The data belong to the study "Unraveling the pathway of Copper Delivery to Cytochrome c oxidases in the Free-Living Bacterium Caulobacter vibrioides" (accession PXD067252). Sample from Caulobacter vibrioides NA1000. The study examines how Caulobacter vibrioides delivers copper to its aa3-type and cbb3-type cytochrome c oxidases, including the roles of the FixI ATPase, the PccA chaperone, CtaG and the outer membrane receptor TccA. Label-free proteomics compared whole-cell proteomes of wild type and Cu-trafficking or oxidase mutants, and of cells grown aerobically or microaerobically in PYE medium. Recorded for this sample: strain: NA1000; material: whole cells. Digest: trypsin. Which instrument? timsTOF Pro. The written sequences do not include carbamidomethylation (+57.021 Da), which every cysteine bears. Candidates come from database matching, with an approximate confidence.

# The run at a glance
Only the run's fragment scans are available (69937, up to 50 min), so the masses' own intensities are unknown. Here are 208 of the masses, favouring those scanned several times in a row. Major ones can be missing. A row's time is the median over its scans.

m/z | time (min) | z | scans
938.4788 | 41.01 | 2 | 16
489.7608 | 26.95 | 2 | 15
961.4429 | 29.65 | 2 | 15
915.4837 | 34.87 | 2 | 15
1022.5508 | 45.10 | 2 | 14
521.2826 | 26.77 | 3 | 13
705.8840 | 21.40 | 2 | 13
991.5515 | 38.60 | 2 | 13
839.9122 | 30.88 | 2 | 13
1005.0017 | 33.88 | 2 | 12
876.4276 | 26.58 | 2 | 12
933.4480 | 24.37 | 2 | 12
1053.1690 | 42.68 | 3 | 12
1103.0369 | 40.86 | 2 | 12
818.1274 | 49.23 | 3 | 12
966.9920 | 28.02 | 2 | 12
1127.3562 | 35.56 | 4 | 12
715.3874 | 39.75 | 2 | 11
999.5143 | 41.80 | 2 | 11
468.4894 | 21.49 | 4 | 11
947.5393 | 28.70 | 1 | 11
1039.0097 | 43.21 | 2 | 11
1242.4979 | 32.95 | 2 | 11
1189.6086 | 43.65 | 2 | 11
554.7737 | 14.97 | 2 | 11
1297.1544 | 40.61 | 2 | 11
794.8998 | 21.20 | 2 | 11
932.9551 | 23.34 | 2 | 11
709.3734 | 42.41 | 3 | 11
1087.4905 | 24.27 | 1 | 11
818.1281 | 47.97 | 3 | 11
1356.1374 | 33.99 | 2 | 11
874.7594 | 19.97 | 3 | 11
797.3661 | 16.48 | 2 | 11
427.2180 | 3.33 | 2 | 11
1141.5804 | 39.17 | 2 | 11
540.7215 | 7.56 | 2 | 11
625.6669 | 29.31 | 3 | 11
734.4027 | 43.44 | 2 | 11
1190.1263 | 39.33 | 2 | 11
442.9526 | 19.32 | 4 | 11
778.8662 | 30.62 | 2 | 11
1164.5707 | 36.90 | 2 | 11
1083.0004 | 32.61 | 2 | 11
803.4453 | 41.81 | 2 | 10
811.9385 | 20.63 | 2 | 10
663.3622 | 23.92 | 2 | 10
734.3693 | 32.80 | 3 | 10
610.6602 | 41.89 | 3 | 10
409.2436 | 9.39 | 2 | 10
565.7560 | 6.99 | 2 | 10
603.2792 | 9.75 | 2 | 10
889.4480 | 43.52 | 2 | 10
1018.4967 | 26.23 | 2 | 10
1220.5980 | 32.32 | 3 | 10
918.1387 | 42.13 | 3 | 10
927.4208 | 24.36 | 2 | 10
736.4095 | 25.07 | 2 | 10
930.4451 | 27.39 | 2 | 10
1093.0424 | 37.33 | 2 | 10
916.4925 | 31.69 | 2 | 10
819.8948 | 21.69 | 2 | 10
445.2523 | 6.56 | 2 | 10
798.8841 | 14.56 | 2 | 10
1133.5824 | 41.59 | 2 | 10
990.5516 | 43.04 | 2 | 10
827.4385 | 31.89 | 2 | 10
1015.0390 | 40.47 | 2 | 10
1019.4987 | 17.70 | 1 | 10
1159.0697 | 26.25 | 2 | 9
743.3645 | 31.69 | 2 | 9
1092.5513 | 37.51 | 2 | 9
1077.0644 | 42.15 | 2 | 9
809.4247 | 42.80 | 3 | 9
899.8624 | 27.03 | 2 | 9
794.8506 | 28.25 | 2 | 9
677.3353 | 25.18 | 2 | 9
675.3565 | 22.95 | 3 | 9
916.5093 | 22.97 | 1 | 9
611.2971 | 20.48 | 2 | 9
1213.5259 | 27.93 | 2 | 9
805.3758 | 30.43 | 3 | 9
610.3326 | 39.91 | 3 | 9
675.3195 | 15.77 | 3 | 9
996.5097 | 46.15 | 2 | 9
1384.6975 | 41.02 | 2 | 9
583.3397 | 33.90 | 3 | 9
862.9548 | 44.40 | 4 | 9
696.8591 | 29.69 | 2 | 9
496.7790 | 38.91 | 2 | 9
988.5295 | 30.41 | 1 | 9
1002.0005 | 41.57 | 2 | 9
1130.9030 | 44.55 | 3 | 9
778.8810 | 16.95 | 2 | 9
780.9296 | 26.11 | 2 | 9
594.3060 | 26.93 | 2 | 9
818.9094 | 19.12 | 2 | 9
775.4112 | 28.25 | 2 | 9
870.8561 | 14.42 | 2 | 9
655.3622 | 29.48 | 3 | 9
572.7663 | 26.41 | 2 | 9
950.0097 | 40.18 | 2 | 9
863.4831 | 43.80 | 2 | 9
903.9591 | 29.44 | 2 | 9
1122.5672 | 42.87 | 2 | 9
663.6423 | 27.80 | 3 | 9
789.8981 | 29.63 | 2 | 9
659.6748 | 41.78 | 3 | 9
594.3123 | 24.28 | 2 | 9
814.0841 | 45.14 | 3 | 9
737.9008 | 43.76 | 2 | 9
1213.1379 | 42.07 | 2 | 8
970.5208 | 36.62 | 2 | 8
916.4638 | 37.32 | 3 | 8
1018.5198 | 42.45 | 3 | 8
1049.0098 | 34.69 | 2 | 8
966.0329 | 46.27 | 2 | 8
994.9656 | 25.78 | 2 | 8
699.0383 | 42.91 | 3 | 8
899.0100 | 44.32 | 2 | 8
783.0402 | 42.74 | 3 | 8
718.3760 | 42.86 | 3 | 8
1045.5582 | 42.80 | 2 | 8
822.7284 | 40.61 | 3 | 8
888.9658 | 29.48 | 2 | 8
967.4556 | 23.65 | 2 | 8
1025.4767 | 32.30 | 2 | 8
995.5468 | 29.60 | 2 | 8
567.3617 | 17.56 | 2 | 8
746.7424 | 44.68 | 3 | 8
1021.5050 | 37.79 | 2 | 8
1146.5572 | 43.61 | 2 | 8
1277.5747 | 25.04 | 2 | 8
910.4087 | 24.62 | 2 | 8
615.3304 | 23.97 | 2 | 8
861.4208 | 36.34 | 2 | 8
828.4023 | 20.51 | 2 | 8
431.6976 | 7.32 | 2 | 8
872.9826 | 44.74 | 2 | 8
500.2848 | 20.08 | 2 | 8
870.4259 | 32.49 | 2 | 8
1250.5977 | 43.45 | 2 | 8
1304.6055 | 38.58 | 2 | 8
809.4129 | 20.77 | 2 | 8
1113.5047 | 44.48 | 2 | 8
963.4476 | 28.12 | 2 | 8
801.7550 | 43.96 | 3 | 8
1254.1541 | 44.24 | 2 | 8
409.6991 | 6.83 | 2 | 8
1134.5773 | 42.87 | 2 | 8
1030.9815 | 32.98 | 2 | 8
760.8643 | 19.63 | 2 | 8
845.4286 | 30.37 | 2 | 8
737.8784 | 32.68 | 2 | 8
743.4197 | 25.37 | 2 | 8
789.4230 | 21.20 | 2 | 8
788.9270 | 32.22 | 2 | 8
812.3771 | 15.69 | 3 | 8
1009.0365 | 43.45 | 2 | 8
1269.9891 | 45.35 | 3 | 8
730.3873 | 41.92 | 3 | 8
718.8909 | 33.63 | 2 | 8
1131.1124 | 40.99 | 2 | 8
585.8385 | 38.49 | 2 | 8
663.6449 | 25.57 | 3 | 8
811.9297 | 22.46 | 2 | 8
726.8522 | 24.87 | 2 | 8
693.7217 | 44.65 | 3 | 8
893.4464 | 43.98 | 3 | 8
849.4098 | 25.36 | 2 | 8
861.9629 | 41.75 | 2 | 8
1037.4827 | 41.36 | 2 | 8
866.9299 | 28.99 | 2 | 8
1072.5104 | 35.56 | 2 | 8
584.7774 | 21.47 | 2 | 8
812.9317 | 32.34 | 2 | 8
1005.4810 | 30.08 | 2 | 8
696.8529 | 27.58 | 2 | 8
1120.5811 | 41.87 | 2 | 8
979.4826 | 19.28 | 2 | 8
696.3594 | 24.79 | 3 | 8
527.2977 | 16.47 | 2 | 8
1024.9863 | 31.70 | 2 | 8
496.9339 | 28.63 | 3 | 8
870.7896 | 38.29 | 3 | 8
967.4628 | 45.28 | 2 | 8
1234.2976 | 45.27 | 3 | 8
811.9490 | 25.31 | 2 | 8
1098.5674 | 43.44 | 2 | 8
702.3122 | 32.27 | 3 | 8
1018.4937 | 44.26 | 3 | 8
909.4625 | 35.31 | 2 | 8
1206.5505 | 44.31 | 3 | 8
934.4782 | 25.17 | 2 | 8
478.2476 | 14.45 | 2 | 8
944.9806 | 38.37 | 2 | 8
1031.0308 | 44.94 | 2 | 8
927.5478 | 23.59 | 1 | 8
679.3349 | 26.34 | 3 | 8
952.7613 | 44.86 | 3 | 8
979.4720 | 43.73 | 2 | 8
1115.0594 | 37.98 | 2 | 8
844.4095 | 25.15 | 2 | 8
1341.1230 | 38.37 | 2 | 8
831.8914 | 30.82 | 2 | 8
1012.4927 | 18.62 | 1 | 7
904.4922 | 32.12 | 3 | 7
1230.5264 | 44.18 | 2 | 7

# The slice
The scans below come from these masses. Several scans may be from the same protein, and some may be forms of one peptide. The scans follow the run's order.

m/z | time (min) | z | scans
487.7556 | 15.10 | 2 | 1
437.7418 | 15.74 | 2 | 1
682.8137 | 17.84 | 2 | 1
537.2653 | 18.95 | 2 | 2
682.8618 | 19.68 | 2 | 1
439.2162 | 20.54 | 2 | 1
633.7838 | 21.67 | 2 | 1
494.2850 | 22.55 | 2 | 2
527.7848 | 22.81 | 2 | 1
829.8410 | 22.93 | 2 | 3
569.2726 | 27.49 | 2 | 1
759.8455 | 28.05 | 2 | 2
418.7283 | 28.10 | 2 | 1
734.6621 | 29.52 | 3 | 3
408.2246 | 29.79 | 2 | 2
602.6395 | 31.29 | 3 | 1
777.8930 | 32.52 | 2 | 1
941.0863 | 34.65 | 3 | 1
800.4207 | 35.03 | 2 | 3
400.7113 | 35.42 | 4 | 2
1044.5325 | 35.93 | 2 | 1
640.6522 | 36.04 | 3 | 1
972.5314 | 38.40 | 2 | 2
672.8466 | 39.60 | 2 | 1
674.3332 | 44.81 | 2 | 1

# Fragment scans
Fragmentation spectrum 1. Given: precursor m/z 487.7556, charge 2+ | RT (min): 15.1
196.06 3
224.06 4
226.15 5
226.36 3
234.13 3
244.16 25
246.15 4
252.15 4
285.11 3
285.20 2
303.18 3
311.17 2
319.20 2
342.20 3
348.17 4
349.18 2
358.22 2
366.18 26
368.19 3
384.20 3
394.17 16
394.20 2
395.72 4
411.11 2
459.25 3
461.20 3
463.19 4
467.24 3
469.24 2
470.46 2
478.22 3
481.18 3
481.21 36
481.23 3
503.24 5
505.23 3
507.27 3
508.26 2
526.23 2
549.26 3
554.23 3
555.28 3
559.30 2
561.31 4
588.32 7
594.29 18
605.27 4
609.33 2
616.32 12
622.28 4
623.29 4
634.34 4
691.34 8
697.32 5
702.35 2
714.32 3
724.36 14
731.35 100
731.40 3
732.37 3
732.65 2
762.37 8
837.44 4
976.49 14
Candidates:
  HLDHLDPK	0.99
Source protein: Succinate dehydrogenase flavoprotein subunit (CCNA_03642, A0A0H3CCQ9)
Fragment assignments: y2+ = 244.16; y5+ = 609.33; y6+ = 724.36; y7+ = 837.44; b3+ = 366.18; b4+ = 503.24; b5+ = 616.32; b6+ = 731.35; y2-H2O+ = 226.15; b3-H2O+ = 348.17; a5+ = 588.32

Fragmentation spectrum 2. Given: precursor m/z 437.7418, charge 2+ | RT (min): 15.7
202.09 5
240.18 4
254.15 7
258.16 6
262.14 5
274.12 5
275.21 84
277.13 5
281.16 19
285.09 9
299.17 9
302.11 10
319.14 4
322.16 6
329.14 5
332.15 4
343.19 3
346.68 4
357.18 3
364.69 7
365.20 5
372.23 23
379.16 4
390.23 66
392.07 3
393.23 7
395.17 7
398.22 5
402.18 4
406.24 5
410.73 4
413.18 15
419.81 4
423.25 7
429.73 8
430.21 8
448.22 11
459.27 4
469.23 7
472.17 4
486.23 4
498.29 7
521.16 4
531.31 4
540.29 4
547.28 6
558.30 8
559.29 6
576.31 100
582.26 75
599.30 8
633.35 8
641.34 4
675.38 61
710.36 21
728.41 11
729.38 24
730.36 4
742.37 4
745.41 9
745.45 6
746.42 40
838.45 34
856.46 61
Candidates:
  QAVWDKK	0.99
Source protein: Succinate dehydrogenase flavoprotein subunit (CCNA_03642, A0A0H3CCQ9)
Fragment assignments: y2+ = 275.21; y3+ = 390.23; y4+ = 576.31; y5+ = 675.38; y6+ = 746.42; b3+ = 299.17; b6++ = 364.69; y3-H2O+ = 372.23; y4-H2O+ = 558.30; y4-NH3+ = 559.29; y6-H2O+ = 728.41; y6-NH3+ = 729.38; y6-NH3++ = 365.20; b3-H2O+ = 281.16; b5-H2O+ = 582.26; b6-H2O+ = 710.36; internal WD = 302.11; internal WDK = 430.21

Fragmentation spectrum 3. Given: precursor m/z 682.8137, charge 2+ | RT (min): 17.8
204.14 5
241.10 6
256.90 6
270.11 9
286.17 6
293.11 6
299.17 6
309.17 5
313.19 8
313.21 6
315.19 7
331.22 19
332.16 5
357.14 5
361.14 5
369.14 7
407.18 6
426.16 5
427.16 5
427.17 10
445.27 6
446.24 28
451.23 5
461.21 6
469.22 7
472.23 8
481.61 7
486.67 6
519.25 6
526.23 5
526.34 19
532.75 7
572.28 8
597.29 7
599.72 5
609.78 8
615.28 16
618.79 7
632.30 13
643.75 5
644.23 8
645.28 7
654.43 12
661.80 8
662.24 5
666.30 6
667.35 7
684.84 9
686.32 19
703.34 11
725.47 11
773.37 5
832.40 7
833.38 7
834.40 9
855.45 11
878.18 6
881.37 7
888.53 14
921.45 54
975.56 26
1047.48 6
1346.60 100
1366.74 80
Candidates:
  EQADAFAADDRR	0.90
Source protein: Sensory/regulatory protein RpfC (CCNA_02945, A0A0H3CBU6)
Fragment assignments: y2+ = 331.22; y3+ = 446.24; y6+ = 703.34; y8+ = 921.45; y5-NH3+ = 615.28; y6-NH3+ = 686.32; y7-H2O+ = 832.40; y7-NH3+ = 833.38; y11-NH3++ = 609.78; b4-H2O+ = 426.16

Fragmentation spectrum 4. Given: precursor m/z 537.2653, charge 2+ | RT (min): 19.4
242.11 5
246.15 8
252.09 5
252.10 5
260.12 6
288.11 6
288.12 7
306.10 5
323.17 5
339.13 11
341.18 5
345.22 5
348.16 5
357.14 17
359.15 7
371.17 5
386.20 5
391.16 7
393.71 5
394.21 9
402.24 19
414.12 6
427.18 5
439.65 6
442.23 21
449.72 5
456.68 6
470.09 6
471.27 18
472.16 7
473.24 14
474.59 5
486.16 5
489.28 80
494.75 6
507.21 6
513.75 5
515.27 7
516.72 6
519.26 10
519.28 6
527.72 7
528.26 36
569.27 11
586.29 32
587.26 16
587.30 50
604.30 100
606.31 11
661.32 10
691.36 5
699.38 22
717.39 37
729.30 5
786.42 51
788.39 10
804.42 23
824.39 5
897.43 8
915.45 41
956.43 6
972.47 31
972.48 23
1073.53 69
Candidates:
  TGES[-18.0106]LDSGVAR	0.70
  TGE[-18.0106]SLDSGVAR	0.20
Source protein: Succinate dehydrogenase flavoprotein subunit (CCNA_03642, A0A0H3CCQ9)
Fragment assignments for the leading candidate: y2+ = 246.15; y3+ = 345.22; y4+ = 402.24; y5+ = 489.28; y6+ = 604.30; y7+ = 717.39; y8+ = 786.42; y8++ = 393.71; y9+ = 915.45; y10+ = 972.47; b3+ = 288.12; b4+ = 357.14; b8+ = 729.30; y5-H2O+ = 471.27; y6-H2O+ = 586.29; y7-H2O+ = 699.38; y9-H2O+ = 897.43; b4-H2O+ = 339.13; a3+ = 260.12; precursor-H2O++ = 528.26; internal DSGV = 359.15; internal ES[-18.0106]LD = 427.18

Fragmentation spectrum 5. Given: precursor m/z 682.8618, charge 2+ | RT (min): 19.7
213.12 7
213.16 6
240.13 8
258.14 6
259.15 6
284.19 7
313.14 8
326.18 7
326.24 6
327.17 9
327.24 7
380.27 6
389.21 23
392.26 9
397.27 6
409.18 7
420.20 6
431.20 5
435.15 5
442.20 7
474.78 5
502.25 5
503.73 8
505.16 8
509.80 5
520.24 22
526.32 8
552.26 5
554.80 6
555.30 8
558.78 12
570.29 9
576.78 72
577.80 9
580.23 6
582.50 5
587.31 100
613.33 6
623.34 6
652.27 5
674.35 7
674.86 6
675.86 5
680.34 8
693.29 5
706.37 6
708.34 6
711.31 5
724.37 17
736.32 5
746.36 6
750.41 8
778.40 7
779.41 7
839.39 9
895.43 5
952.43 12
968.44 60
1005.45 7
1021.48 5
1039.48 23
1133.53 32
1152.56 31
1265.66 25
Candidates:
  VLLAEDHPTNQK	0.99
Source protein: Sensory/regulatory protein RpfC (CCNA_02945, A0A0H3CBU6)
Fragment assignments: y3+ = 389.21; y5+ = 587.31; y6+ = 724.37; y7+ = 839.39; y7++ = 420.20; y8+ = 968.44; y9+ = 1039.48; y9++ = 520.24; y10+ = 1152.56; y10++ = 576.78; y11+ = 1265.66; b2+ = 213.16; b3+ = 326.24; b5+ = 526.32; b7+ = 778.40; y2-NH3+ = 258.14; y5-NH3+ = 570.29; y6-H2O+ = 706.37; y9-H2O+ = 1021.48; b6-H2O+ = 623.34; a7+ = 750.41; precursor-NH3++ = 674.35

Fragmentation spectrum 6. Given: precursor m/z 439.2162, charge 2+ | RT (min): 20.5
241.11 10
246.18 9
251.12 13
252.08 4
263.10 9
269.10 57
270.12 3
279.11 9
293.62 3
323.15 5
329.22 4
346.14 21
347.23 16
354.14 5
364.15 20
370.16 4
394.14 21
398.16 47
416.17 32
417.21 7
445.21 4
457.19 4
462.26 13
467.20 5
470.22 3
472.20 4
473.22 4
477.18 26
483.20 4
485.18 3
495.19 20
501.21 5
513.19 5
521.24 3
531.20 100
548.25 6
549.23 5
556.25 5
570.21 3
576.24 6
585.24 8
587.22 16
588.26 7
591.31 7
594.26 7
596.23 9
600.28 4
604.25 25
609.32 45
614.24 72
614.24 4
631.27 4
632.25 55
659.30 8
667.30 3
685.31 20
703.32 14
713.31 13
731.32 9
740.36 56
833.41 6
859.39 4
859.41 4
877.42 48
Candidates:
  HMFDTVK	0.99
Source protein: Succinate dehydrogenase flavoprotein subunit (CCNA_03642, A0A0H3CCQ9)
Fragment assignments: y2+ = 246.18; y3+ = 347.23; y4+ = 462.26; y5+ = 609.32; y6+ = 740.36; b2+ = 269.10; b3+ = 416.17; b4+ = 531.20; b5+ = 632.25; b6+ = 731.32; y3-H2O+ = 329.22; y5-H2O+ = 591.31; b3-H2O+ = 398.16; b4-H2O+ = 513.19; b5-H2O+ = 614.24; b6-H2O+ = 713.31; a2+ = 241.11; a5+ = 604.25; a6+ = 703.32; precursor+ = 877.42; internal FD = 263.10; internal MF = 279.11; internal FDT-H2O = 346.14; internal FDT = 364.15; internal MFD = 394.14; internal MFDT = 495.19

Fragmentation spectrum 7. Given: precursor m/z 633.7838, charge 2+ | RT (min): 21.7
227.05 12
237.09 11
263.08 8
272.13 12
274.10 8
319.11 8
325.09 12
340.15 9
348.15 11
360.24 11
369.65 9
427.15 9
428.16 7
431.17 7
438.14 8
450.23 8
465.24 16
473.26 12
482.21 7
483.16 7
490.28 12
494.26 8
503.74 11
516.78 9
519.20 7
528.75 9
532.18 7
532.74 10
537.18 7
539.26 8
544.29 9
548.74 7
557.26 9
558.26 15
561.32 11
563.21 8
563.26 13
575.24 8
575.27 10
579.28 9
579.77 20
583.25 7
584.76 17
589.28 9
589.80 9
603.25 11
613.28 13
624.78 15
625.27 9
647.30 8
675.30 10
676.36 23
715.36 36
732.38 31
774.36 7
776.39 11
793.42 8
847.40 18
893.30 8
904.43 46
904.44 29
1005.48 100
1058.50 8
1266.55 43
Candidates:
  TCTGDGNAMALR	0.99
Source protein: Succinate dehydrogenase flavoprotein subunit (CCNA_03642, A0A0H3CCQ9)
Fragment assignments: y4+ = 490.28; y5+ = 561.32; y7+ = 732.38; y9+ = 904.43; y10+ = 1005.48; y11++ = 583.25; y5-NH3+ = 544.29; y7-NH3+ = 715.36; precursor-H2O++ = 624.78; precursor-NH3++ = 625.27; internal TGD = 274.10; internal CTG = 319.11

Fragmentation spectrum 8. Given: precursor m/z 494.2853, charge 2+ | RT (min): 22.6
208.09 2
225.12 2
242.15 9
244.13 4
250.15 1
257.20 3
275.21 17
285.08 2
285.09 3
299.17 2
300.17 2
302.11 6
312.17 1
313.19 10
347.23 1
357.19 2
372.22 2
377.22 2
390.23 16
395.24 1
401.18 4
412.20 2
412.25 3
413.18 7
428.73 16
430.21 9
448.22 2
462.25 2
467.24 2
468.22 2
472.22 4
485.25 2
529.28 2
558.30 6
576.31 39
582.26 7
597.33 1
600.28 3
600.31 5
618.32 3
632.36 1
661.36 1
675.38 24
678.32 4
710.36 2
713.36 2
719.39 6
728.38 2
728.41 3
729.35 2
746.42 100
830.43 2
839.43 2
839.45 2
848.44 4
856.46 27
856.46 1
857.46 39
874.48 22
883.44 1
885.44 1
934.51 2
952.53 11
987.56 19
Relative to scan 2, the neutral mass is about 113.09 Da heavier. Shared peaks include scan 2's y2+, y3+, y4+, y5+ and y6+. Shifted by that mass: that scan's b3+ to 412.25 (b4+ here).
Candidates:
  LQAVWDKK	0.99
Source protein: Succinate dehydrogenase flavoprotein subunit (CCNA_03642, A0A0H3CCQ9)
Fragment assignments: y2+ = 275.21; y3+ = 390.23; y4+ = 576.31; y5+ = 675.38; y6+ = 746.42; y7+ = 874.48; b2+ = 242.15; b3+ = 313.19; b4+ = 412.25; b6+ = 713.36; y2-H2O+ = 257.20; y3-H2O+ = 372.22; y4-H2O+ = 558.30; y6-H2O+ = 728.41; y7-H2O+ = 856.46; y7-NH3+ = 857.46; y7-H2O++ = 428.73; b2-NH3+ = 225.12; precursor+ = 987.56; internal DK = 244.13; internal QAV = 299.17; internal WD = 302.11; internal AVW = 357.19; internal VWD = 401.18; internal WDK = 430.21; internal AVWD = 472.22; internal QAVW = 485.25; internal VWDK = 529.28

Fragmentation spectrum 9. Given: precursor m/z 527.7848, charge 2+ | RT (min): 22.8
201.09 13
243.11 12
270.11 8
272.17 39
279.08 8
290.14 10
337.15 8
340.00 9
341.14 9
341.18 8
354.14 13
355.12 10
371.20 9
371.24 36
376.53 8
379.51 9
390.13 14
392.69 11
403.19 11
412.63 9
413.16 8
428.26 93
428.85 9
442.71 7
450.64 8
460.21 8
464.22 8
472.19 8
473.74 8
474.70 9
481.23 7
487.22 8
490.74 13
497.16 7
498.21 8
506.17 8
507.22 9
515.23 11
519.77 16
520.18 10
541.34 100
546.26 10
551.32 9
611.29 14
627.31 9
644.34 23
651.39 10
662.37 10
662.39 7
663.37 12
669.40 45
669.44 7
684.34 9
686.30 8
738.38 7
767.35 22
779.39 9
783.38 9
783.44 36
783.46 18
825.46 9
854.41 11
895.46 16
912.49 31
Candidates:
  AAENQLGVPR	0.99
Source protein: Sensory/regulatory protein RpfC (CCNA_02945, A0A0H3CBU6)
Fragment assignments: y2+ = 272.17; y3+ = 371.24; y4+ = 428.26; y5+ = 541.34; y6+ = 669.40; y7+ = 783.44; y8+ = 912.49; b6+ = 627.31; b7+ = 684.34; y8-NH3+ = 895.46; internal AE = 201.09

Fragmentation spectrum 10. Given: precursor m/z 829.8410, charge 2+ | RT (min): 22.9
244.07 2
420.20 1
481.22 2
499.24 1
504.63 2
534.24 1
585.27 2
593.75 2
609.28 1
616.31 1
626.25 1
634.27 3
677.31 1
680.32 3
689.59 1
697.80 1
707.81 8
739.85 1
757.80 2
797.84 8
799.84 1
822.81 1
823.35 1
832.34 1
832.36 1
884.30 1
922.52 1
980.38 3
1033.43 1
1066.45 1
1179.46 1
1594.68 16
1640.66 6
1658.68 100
Candidates:
  EDFSDRNDAEWM[+15.9949]K	0.90
Source protein: Succinate dehydrogenase flavoprotein subunit (CCNA_03642, A0A0H3CCQ9)
Fragment assignments: y4+ = 609.28; y5+ = 680.32; y10++ = 634.27; y11++ = 707.81; b10+ = 1179.46; y5-CH4SO+ = 616.31; precursor+ = 1658.68

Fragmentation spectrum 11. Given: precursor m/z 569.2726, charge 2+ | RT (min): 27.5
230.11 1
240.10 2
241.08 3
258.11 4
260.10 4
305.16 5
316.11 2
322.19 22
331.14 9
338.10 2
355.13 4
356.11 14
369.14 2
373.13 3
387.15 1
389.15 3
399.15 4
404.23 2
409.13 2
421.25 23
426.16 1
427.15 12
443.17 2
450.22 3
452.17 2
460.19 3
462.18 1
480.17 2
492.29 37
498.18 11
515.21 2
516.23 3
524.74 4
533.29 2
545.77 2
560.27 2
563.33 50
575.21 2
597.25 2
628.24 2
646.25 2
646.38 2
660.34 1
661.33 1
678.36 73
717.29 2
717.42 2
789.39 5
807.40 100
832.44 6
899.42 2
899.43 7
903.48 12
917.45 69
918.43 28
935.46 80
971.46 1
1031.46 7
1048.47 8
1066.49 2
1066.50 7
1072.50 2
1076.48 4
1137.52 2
Candidates:
  AMQEDAAVFR	0.99
Source protein: Succinate dehydrogenase flavoprotein subunit (CCNA_03642, A0A0H3CCQ9)
Fragment assignments: y2+ = 322.19; y3+ = 421.25; y4+ = 492.29; y5+ = 563.33; y6+ = 678.36; y7+ = 807.40; y8+ = 935.46; y9+ = 1066.50; b3+ = 331.14; b4+ = 460.19; b5+ = 575.21; b6+ = 646.25; b7+ = 717.29; y2-NH3+ = 305.16; y3-NH3+ = 404.23; y6-H2O+ = 660.34; y6-NH3+ = 661.33; y7-H2O+ = 789.39; y8-H2O+ = 917.45; y8-NH3+ = 918.43; b6-H2O+ = 628.24; precursor-H2O++ = 560.27; internal QE-CO = 230.11; internal QE-H2O = 240.10; internal QE = 258.11; internal MQ = 260.10; internal EDA = 316.11; internal QED-H2O = 355.13; internal QED = 373.13; internal EDAA = 387.15; internal MQE = 389.15

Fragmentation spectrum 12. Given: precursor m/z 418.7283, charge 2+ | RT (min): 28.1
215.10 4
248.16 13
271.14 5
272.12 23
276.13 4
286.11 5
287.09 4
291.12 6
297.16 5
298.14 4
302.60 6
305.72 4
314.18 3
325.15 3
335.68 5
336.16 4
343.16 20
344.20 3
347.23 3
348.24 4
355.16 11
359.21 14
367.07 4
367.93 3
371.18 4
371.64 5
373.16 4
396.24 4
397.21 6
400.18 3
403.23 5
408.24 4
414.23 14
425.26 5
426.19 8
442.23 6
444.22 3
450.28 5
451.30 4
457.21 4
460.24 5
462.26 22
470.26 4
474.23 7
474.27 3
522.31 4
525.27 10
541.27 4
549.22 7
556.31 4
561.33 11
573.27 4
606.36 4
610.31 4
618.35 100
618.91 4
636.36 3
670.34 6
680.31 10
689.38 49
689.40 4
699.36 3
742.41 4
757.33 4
Candidates:
  FAGVDVTK	0.99
Source protein: Succinate dehydrogenase flavoprotein subunit (CCNA_03642, A0A0H3CCQ9)
Fragment assignments: y2+ = 248.16; y3+ = 347.23; y4+ = 462.26; y5+ = 561.33; y6+ = 618.35; y7+ = 689.38; b3+ = 276.13; internal AGVD = 343.16

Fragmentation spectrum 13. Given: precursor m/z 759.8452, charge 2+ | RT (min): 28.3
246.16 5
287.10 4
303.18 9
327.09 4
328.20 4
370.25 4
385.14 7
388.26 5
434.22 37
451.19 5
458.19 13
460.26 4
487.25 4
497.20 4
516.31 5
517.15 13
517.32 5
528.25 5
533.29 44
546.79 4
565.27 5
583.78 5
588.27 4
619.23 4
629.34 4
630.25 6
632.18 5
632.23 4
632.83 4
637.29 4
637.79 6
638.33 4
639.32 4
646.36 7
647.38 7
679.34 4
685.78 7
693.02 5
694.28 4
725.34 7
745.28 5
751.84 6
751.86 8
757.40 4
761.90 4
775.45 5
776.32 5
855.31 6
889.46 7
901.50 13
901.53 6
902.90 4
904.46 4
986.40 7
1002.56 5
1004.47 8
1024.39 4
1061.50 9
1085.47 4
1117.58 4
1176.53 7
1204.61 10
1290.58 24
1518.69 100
Candidates:
  LDGGDGDDQIVMGAR	0.99
Source protein: Calcium-binding protein (CCNA_02156, A0A0H3C9P8)
Fragment assignments: y2+ = 246.16; y3+ = 303.18; y4+ = 434.22; y5+ = 533.29; y6+ = 646.36; y8+ = 889.46; y9+ = 1004.47; y10+ = 1061.50; y11+ = 1176.53; y13+ = 1290.58; b5+ = 458.19; b7+ = 630.25; b10+ = 986.40; b11+ = 1085.47; y6-NH3+ = 629.34; y7-NH3+ = 757.40; y13-NH3++ = 637.29; b6-H2O+ = 497.20; b9-H2O+ = 855.31; precursor+ = 1518.69; internal GGDG = 287.10

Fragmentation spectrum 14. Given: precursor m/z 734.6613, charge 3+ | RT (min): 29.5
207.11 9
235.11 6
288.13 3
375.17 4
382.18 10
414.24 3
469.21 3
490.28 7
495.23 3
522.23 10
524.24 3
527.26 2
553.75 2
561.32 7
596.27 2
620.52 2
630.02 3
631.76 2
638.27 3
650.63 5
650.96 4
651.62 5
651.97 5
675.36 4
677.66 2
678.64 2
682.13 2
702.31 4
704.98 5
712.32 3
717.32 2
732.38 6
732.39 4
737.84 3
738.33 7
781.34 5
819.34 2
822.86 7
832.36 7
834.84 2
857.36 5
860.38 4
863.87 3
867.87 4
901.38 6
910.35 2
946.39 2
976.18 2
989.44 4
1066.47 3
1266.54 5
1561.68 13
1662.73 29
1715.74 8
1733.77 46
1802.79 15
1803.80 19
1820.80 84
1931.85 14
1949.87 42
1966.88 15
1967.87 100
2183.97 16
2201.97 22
Compared with scan 7, this peptide measures about 935.41 Da heavier. Shared peaks include that scan's y4+, y5+ and y7+.
Candidates:
  AYFSATSAHTCTGDGNAMALR	0.99
Source protein: Succinate dehydrogenase flavoprotein subunit (CCNA_03642, A0A0H3CCQ9)
Fragment assignments: y4+ = 490.28; y5+ = 561.32; y6+ = 675.36; y7+ = 732.38; y12+ = 1266.54; y13++ = 702.31; y15+ = 1561.68; y15++ = 781.34; y16+ = 1662.73; y17+ = 1733.77; y18+ = 1820.80; y19+ = 1967.87; b2+ = 235.11; b3+ = 382.18; b4+ = 469.21; y16-H2O++ = 822.86; y17-H2O+ = 1715.74; y18-H2O+ = 1802.79; y19-H2O+ = 1949.87; b5-H2O+ = 522.23; a2+ = 207.11; precursor+ = 2201.97; y18-H2O+ isotope = 1803.80

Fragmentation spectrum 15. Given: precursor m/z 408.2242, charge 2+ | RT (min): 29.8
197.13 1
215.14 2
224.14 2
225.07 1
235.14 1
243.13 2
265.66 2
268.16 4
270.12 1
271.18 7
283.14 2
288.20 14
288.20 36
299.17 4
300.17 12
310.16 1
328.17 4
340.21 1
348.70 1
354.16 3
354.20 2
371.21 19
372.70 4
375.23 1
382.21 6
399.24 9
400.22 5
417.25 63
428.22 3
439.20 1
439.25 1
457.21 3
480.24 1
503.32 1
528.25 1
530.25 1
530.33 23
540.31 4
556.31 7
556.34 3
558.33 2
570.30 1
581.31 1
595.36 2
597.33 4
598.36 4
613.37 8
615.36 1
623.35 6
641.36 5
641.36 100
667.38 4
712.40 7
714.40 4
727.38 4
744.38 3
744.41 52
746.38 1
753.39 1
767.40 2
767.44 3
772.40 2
Candidates:
  AMT[-18.0106]IEIR	0.90
Source protein: Succinate dehydrogenase flavoprotein subunit (CCNA_03642, A0A0H3CCQ9)
Fragment assignments: y2+ = 288.20; y3+ = 417.25; y4+ = 530.33; y4++ = 265.66; y5+ = 613.37; y6+ = 744.41; y6++ = 372.70; b5+ = 528.25; y2-NH3+ = 271.18; y3-H2O+ = 399.24; y3-NH3+ = 400.22; y5-H2O+ = 595.36; y6-NH3+ = 727.38; internal T[-18.0106]I = 197.13; internal IE = 243.13; internal MT[-18.0106]I-H2O = 310.16; internal MT[-18.0106]I = 328.17; internal MT[-18.0106]IE = 457.21

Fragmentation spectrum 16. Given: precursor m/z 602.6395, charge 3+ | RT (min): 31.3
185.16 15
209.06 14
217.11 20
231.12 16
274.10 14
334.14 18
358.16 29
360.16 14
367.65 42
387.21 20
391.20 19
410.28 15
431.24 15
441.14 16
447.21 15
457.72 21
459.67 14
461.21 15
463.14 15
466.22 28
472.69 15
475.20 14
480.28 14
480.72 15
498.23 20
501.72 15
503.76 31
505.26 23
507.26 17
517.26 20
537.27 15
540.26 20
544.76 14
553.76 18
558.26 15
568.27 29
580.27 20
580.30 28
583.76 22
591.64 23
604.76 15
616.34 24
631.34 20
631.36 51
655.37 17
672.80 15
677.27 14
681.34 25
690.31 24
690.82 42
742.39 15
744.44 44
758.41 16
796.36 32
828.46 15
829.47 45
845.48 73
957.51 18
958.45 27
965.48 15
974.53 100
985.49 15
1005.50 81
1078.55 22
Candidates:
  LVTIDEEPLDTPHNGR	0.90
Source protein: Sensory/regulatory protein RpfC (CCNA_02945, A0A0H3CBU6)
Fragment assignments: y5+ = 580.30; y6+ = 681.34; y7+ = 796.36; y9++ = 503.76; y10++ = 568.27; y12++ = 690.31; y4-NH3+ = 466.22; a2+ = 185.16
Looks chimeric with: MVETLSANLAR [z=2] - b3+ = 360.16; y7+ = 744.44; y8+ = 845.48; y9+ = 974.53

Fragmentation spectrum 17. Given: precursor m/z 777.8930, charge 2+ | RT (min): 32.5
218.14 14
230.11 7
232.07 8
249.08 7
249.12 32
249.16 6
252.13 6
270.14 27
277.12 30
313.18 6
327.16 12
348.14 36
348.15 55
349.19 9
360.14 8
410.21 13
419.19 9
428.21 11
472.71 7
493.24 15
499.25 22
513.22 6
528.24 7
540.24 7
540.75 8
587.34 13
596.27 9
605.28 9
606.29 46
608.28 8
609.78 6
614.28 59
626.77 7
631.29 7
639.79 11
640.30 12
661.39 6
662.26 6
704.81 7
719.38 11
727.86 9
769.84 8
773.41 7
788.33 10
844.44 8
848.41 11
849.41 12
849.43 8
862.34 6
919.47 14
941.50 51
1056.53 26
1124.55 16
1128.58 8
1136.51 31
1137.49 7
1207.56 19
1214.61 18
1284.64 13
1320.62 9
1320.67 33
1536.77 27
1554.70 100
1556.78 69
Candidates:
  TPAASADPAGELALDR	0.99
Source protein: Sensory/regulatory protein RpfC (CCNA_02945, A0A0H3CBU6)
Fragment assignments: y5+ = 587.34; y7+ = 773.41; y8+ = 844.44; y9+ = 941.50; y10+ = 1056.53; y12+ = 1214.61; b3+ = 270.14; b5+ = 428.21; b6+ = 499.25; b7+ = 614.28; b3-H2O+ = 252.13; b5-H2O+ = 410.21; b7-H2O+ = 596.27; internal AAS = 230.11; internal PAAS = 327.16
Looks chimeric with: FEAAGCAELGEAMAK [z=2] - b2+ = 277.12; b3+ = 348.15; y3+ = 349.19; b4+ = 419.19; y6+ = 606.29; y8+ = 848.41; y11+ = 1136.51

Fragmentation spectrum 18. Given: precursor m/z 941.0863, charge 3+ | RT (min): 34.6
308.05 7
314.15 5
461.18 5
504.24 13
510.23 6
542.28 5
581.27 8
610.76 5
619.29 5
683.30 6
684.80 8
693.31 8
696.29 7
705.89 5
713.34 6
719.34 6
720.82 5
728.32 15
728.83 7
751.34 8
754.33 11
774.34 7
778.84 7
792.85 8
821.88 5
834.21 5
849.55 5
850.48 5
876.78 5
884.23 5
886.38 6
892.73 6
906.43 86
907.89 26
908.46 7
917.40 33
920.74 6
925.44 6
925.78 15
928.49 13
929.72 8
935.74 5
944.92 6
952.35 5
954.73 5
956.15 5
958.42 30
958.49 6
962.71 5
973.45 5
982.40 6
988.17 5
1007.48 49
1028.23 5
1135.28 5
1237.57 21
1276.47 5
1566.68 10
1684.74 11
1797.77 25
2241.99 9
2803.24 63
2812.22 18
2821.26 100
Candidates:
  MWVHEAYPQNQAETETPLDADYGR	0.90
Source protein: Undecaprenyl-phosphomannose:protein mannosyltransferase (CCNA_00209, A0A0H3C413)
Fragment assignments: y4+ = 510.23; y5+ = 581.27; y6+ = 696.29; y8+ = 906.43; y9+ = 1007.48; y9++ = 504.24; y11+ = 1237.57; y11++ = 619.29; y13++ = 719.34; b5+ = 683.30; b6+ = 754.33; b7+ = 917.40; b12++ = 728.32; b13++ = 792.85; b15++ = 907.89; b16++ = 958.42; b13-H2O+ = 1566.68; b15-NH3+ = 1797.77; precursor+ = 2821.26; internal NQA = 314.15

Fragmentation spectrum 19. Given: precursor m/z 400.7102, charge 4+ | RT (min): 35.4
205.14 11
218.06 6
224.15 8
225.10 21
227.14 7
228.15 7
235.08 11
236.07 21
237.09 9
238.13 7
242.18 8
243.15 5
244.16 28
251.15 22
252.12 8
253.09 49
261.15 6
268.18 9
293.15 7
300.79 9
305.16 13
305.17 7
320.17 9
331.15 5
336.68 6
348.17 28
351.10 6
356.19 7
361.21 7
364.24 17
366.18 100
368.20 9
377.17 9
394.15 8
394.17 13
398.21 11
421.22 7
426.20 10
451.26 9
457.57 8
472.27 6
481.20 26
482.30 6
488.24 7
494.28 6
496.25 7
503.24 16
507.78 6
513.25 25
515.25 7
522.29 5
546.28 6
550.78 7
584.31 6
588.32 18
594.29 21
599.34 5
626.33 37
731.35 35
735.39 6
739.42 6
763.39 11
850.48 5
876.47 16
Candidates:
  DHIFLHLDHLDPK	0.99
Source protein: Succinate dehydrogenase flavoprotein subunit (CCNA_03642, A0A0H3CCQ9)
Fragment assignments: y4+ = 472.27; y5++ = 305.17; b2+ = 253.09; b3+ = 366.18; b4+ = 513.25; b5+ = 626.33; b6+ = 763.39; b7+ = 876.47; b8++ = 496.25; y2-NH3+ = 227.14; b2-H2O+ = 235.08; b3-H2O+ = 348.17; a2+ = 225.10; internal DHLD = 481.20; internal HLDH = 503.24

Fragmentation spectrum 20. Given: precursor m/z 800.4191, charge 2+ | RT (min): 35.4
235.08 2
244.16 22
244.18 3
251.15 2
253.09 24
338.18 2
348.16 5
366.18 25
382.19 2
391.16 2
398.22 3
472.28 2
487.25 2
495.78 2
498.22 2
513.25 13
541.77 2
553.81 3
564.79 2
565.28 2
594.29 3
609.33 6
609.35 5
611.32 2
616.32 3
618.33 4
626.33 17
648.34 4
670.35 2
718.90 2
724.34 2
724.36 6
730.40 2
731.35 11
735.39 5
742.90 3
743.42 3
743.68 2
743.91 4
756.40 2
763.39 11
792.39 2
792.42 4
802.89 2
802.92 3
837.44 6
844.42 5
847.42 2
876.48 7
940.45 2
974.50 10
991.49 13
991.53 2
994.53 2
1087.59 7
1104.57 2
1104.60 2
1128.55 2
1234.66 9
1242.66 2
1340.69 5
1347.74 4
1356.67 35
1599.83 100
Same neutral mass as scan 19, in a different charge state and at about the same time. Shared peaks include scan 19's b2+, b3+, b4+, b5+, b6+, b7+ and y4+.
Candidates:
  DHIFLHLDHLDPK	0.99
Source protein: Succinate dehydrogenase flavoprotein subunit (CCNA_03642, A0A0H3CCQ9)
Fragment assignments: y2+ = 244.16; y4+ = 472.28; y5+ = 609.33; y6+ = 724.36; y7+ = 837.44; y8+ = 974.50; y9+ = 1087.59; y10+ = 1234.66; y11+ = 1347.74; y12++ = 742.90; b2+ = 253.09; b3+ = 366.18; b4+ = 513.25; b5+ = 626.33; b6+ = 763.39; b6++ = 382.19; b7+ = 876.48; b8+ = 991.49; b9+ = 1128.55; b9++ = 564.79; b11+ = 1356.67; b2-H2O+ = 235.08; b3-H2O+ = 348.16; b8-H2O++ = 487.25; a3+ = 338.18; precursor+ = 1599.83; internal HIF = 398.22; b9++ isotope = 565.28

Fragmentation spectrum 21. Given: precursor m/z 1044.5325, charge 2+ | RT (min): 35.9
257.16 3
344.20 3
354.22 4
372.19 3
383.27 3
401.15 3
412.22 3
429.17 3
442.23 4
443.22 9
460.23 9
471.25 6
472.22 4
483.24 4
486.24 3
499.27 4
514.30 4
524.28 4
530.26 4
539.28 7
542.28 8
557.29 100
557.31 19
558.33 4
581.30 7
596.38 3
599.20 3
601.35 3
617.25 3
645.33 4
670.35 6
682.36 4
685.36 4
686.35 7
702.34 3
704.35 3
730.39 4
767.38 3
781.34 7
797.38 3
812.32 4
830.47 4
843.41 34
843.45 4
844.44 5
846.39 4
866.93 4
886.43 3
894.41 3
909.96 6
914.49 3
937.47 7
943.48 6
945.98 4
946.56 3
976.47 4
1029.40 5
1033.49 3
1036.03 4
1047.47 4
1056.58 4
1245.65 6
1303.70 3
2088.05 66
Candidates:
  VVASGGAGADTFLVSAQPPTDK	0.90
Source protein: Calcium-binding protein (CCNA_02156, A0A0H3C9P8)
Fragment assignments: y4+ = 460.23; y5+ = 557.29; y6+ = 685.36; y8+ = 843.41; y12+ = 1303.70; y19++ = 909.96; b9+ = 670.35; b11+ = 886.43; b12+ = 1033.49; b14+ = 1245.65; y4-H2O+ = 442.23; y5-H2O+ = 539.28; b7-H2O+ = 524.28; b8-H2O+ = 581.30; b10-H2O+ = 767.38; precursor-NH3++ = 1036.03; precursor+ = 2088.05

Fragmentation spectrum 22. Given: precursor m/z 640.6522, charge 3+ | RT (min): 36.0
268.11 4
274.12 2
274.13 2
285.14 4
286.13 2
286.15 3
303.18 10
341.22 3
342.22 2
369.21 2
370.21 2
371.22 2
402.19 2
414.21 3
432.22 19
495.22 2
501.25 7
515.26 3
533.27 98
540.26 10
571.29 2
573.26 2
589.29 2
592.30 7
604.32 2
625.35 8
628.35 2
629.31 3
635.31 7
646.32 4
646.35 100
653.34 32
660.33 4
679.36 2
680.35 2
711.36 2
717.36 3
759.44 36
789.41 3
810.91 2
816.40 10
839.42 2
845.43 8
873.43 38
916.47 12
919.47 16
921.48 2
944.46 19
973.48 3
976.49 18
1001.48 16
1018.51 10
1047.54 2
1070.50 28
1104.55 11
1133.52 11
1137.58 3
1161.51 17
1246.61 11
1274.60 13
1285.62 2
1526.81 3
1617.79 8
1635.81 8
Candidates:
  FHPTGIYGAGCLITEGAR	0.99
Source protein: Succinate dehydrogenase flavoprotein subunit (CCNA_03642, A0A0H3CCQ9)
Fragment assignments: y3+ = 303.18; y4+ = 432.22; y5+ = 533.27; y6+ = 646.35; y7+ = 759.44; y8+ = 919.47; y9+ = 976.49; y11+ = 1104.55; y16+ = 1635.81; b2+ = 285.14; b5+ = 540.26; b6+ = 653.34; b7+ = 816.40; b8+ = 873.43; b9+ = 944.46; b10+ = 1001.48; b10++ = 501.25; b11+ = 1161.51; b12+ = 1274.60; b15+ = 1617.79; y3-NH3+ = 286.15; y4-H2O+ = 414.21; y5-H2O+ = 515.26; y6-H2O+ = 628.35; y7-H2O++ = 371.22; a6+ = 625.35; a8+ = 845.43; a9+ = 916.47; a11+ = 1133.52; a12+ = 1246.61; internal PTGI = 369.21; internal PTGIYG = 589.29

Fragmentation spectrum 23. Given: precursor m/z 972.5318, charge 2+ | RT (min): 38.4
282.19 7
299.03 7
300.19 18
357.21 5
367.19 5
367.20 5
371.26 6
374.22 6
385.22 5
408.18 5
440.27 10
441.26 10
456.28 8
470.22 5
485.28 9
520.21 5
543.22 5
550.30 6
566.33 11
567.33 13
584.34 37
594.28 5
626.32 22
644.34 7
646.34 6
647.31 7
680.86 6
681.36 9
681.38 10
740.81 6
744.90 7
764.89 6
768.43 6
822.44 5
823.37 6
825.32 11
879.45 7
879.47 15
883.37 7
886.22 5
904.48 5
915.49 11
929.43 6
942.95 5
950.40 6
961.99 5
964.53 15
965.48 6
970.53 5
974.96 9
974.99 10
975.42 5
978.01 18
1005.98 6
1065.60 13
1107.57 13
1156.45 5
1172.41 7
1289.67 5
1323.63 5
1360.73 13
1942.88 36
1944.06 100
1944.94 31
Candidates:
  VSLVGQPGVDLGPVGEPAPR	0.90
Source protein: Calcium-binding protein (CCNA_02156, A0A0H3C9P8)
Fragment assignments: y4+ = 440.27; y6+ = 626.32; y8+ = 822.44; y9+ = 879.47; y11+ = 1107.57; y14+ = 1360.73; y14++ = 680.86; y15++ = 744.90; b3+ = 300.19; b5+ = 456.28; b6+ = 584.34; b7+ = 681.38; b11+ = 1065.60; y16-NH3++ = 764.89; b3-H2O+ = 282.19; b6-H2O+ = 566.33; precursor+ = 1944.06; internal SLVG = 357.21; y14++ isotope = 681.36

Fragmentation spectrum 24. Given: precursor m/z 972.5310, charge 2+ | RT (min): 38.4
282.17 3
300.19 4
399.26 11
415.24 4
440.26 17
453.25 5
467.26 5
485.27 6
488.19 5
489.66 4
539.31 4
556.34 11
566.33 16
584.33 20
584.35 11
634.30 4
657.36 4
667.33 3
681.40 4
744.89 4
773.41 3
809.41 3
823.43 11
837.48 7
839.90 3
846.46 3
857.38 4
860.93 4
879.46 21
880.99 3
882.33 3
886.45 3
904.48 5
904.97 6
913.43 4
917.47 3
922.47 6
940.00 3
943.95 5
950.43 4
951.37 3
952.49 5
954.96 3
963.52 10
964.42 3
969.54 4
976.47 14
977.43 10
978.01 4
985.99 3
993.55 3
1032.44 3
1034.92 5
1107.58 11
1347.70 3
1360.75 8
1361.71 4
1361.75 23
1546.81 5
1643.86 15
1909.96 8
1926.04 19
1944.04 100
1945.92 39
Same precursor as scan 23 and at about the same time. Shared peaks include scan 23's b3+, b6+, b7+, y4+, y9+, y11+, y14+ and y15++.
Candidates:
  VSLVGQPGVDLGPVGEPAPR	0.90
Source protein: Calcium-binding protein (CCNA_02156, A0A0H3C9P8)
Fragment assignments: y4+ = 440.26; y9+ = 879.46; y11+ = 1107.58; y14+ = 1360.75; y15++ = 744.89; y16++ = 773.41; b3+ = 300.19; b4+ = 399.26; b6+ = 584.33; b7+ = 681.40; b9+ = 837.48; b10+ = 952.49; b6-H2O+ = 566.33; a6+ = 556.34; precursor-H2O++ = 963.52; precursor+ = 1944.04

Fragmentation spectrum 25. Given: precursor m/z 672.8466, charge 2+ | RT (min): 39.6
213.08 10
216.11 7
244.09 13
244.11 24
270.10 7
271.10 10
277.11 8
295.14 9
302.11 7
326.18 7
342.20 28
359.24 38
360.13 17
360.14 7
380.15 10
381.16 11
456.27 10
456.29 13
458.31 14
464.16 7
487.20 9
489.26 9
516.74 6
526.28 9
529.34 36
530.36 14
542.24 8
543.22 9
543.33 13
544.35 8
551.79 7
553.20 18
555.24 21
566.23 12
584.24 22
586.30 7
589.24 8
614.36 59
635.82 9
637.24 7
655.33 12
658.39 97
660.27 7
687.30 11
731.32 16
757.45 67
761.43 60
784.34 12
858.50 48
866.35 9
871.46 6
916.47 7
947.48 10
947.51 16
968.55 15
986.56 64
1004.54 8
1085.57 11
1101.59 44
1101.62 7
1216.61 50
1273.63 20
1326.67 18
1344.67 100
Candidates:
  GWDQTVEAVIAR	0.99
Source protein: Undecaprenyl-phosphomannose:protein mannosyltransferase (CCNA_00209, A0A0H3C413)
Fragment assignments: y3+ = 359.24; y4+ = 458.31; y5+ = 529.34; y6+ = 658.39; y7+ = 757.45; y8+ = 858.50; y9+ = 986.56; y10+ = 1101.59; b2+ = 244.11; b4+ = 487.20; b6+ = 687.30; y9-H2O+ = 968.55; y11-NH3++ = 635.82; a2+ = 216.11

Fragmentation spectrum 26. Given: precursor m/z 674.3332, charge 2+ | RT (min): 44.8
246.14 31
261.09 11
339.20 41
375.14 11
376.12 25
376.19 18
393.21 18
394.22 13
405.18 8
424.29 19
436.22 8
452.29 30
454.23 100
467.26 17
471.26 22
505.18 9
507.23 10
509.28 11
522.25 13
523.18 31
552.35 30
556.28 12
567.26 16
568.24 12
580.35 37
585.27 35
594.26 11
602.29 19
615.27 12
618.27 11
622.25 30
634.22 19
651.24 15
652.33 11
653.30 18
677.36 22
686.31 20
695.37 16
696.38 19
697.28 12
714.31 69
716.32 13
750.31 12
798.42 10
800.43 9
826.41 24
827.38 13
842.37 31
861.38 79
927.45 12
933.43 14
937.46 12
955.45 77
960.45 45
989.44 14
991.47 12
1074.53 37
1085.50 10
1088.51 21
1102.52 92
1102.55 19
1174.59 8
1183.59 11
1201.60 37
Candidates:
  AGLPLQDMEFVQ	0.99
Source protein: Succinate dehydrogenase flavoprotein subunit (CCNA_03642, A0A0H3CCQ9)
Fragment assignments: y2+ = 246.14; y3+ = 393.21; y4+ = 522.25; y5+ = 653.30; b4+ = 339.20; b5+ = 452.29; b6+ = 580.35; b7+ = 695.37; b8+ = 826.41; b9+ = 955.45; b10+ = 1102.52; b11+ = 1201.60; y3-NH3+ = 376.19; y6-H2O+ = 750.31; y8-H2O+ = 991.47; y9-H2O+ = 1088.51; b7-H2O+ = 677.36; b10-NH3+ = 1085.50; b11-H2O+ = 1183.59; a5+ = 424.29; a6+ = 552.35; a8+ = 798.42; a10+ = 1074.53; internal QDM = 375.14; internal PLQD = 454.23; internal MEFV = 507.23; internal DMEF = 523.18; internal PLQDM = 585.27; internal PLQDME = 714.31

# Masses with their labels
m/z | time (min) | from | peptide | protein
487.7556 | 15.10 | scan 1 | HLDHLDPK | Succinate dehydrogenase flavoprotein subunit (A0A0H3CCQ9)
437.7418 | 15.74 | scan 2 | QAVWDKK | Succinate dehydrogenase flavoprotein subunit (A0A0H3CCQ9)
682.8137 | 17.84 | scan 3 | EQADAFAADDRR | Sensory/regulatory protein RpfC (A0A0H3CBU6)
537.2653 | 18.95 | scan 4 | TGES[-18.0106]LDSGVAR (site uncertain) | Succinate dehydrogenase flavoprotein subunit (A0A0H3CCQ9)
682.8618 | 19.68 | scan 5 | VLLAEDHPTNQK | Sensory/regulatory protein RpfC (A0A0H3CBU6)
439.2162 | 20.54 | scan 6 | HMFDTVK | Succinate dehydrogenase flavoprotein subunit (A0A0H3CCQ9)
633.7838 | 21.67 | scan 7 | TCTGDGNAMALR | Succinate dehydrogenase flavoprotein subunit (A0A0H3CCQ9)
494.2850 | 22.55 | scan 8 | LQAVWDKK | Succinate dehydrogenase flavoprotein subunit (A0A0H3CCQ9)
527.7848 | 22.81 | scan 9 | AAENQLGVPR | Sensory/regulatory protein RpfC (A0A0H3CBU6)
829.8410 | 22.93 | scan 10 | EDFSDRNDAEWM[+15.9949]K | Succinate dehydrogenase flavoprotein subunit (A0A0H3CCQ9)
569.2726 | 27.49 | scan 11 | AMQEDAAVFR | Succinate dehydrogenase flavoprotein subunit (A0A0H3CCQ9)
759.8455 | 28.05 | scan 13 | LDGGDGDDQIVMGAR | Calcium-binding protein (A0A0H3C9P8)
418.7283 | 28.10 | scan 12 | FAGVDVTK | Succinate dehydrogenase flavoprotein subunit (A0A0H3CCQ9)
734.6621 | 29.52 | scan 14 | AYFSATSAHTCTGDGNAMALR | Succinate dehydrogenase flavoprotein subunit (A0A0H3CCQ9)
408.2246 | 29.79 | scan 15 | AMT[-18.0106]IEIR | Succinate dehydrogenase flavoprotein subunit (A0A0H3CCQ9)
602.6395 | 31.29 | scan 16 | LVTIDEEPLDTPHNGR | Sensory/regulatory protein RpfC (A0A0H3CBU6)
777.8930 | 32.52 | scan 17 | TPAASADPAGELALDR | Sensory/regulatory protein RpfC (A0A0H3CBU6)
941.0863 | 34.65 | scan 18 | MWVHEAYPQNQAETETPLDADYGR | Undecaprenyl-phosphomannose:protein mannosyltransferase (A0A0H3C413)
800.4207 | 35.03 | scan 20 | DHIFLHLDHLDPK | Succinate dehydrogenase flavoprotein subunit (A0A0H3CCQ9)
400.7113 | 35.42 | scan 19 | DHIFLHLDHLDPK | Succinate dehydrogenase flavoprotein subunit (A0A0H3CCQ9)
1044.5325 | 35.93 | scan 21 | VVASGGAGADTFLVSAQPPTDK | Calcium-binding protein (A0A0H3C9P8)
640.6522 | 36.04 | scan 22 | FHPTGIYGAGCLITEGAR | Succinate dehydrogenase flavoprotein subunit (A0A0H3CCQ9)
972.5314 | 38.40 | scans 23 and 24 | VSLVGQPGVDLGPVGEPAPR | Calcium-binding protein (A0A0H3C9P8)
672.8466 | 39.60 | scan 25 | GWDQTVEAVIAR | Undecaprenyl-phosphomannose:protein mannosyltransferase (A0A0H3C413)
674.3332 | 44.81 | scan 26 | AGLPLQDMEFVQ | Succinate dehydrogenase flavoprotein subunit (A0A0H3CCQ9)

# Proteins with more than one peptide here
- Scans 1, 2, 4, 6, 7, 8, 10, 11, 12, 14, 15, 19, 20, 22 and 26: 14 peptides of Succinate dehydrogenase flavoprotein subunit (CCNA_03642, A0A0H3CCQ9). These scans cover residues 71-77, 210-260, 294-300, 310-322, 338-345, 467-495 and 544-556 of its 595 residues.
- Scans 3, 5, 9, 16 and 17: 5 peptides of Sensory/regulatory protein RpfC (CCNA_02945, A0A0H3CBU6). These scans cover residues 170-179, 194-205, 212-227, 509-524 and 528-539 of its 653 residues.
- Scans 13, 21, 23 and 24: 3 peptides of Calcium-binding protein (CCNA_02156, A0A0H3C9P8). These scans cover residues 306-342 and 450-469 of its 470 residues.
- Scans 18 and 25: 2 peptides of Undecaprenyl-phosphomannose:protein mannosyltransferase (CCNA_00209, A0A0H3C413). These scans cover residues 379-390 and 433-456 of its 524 residues.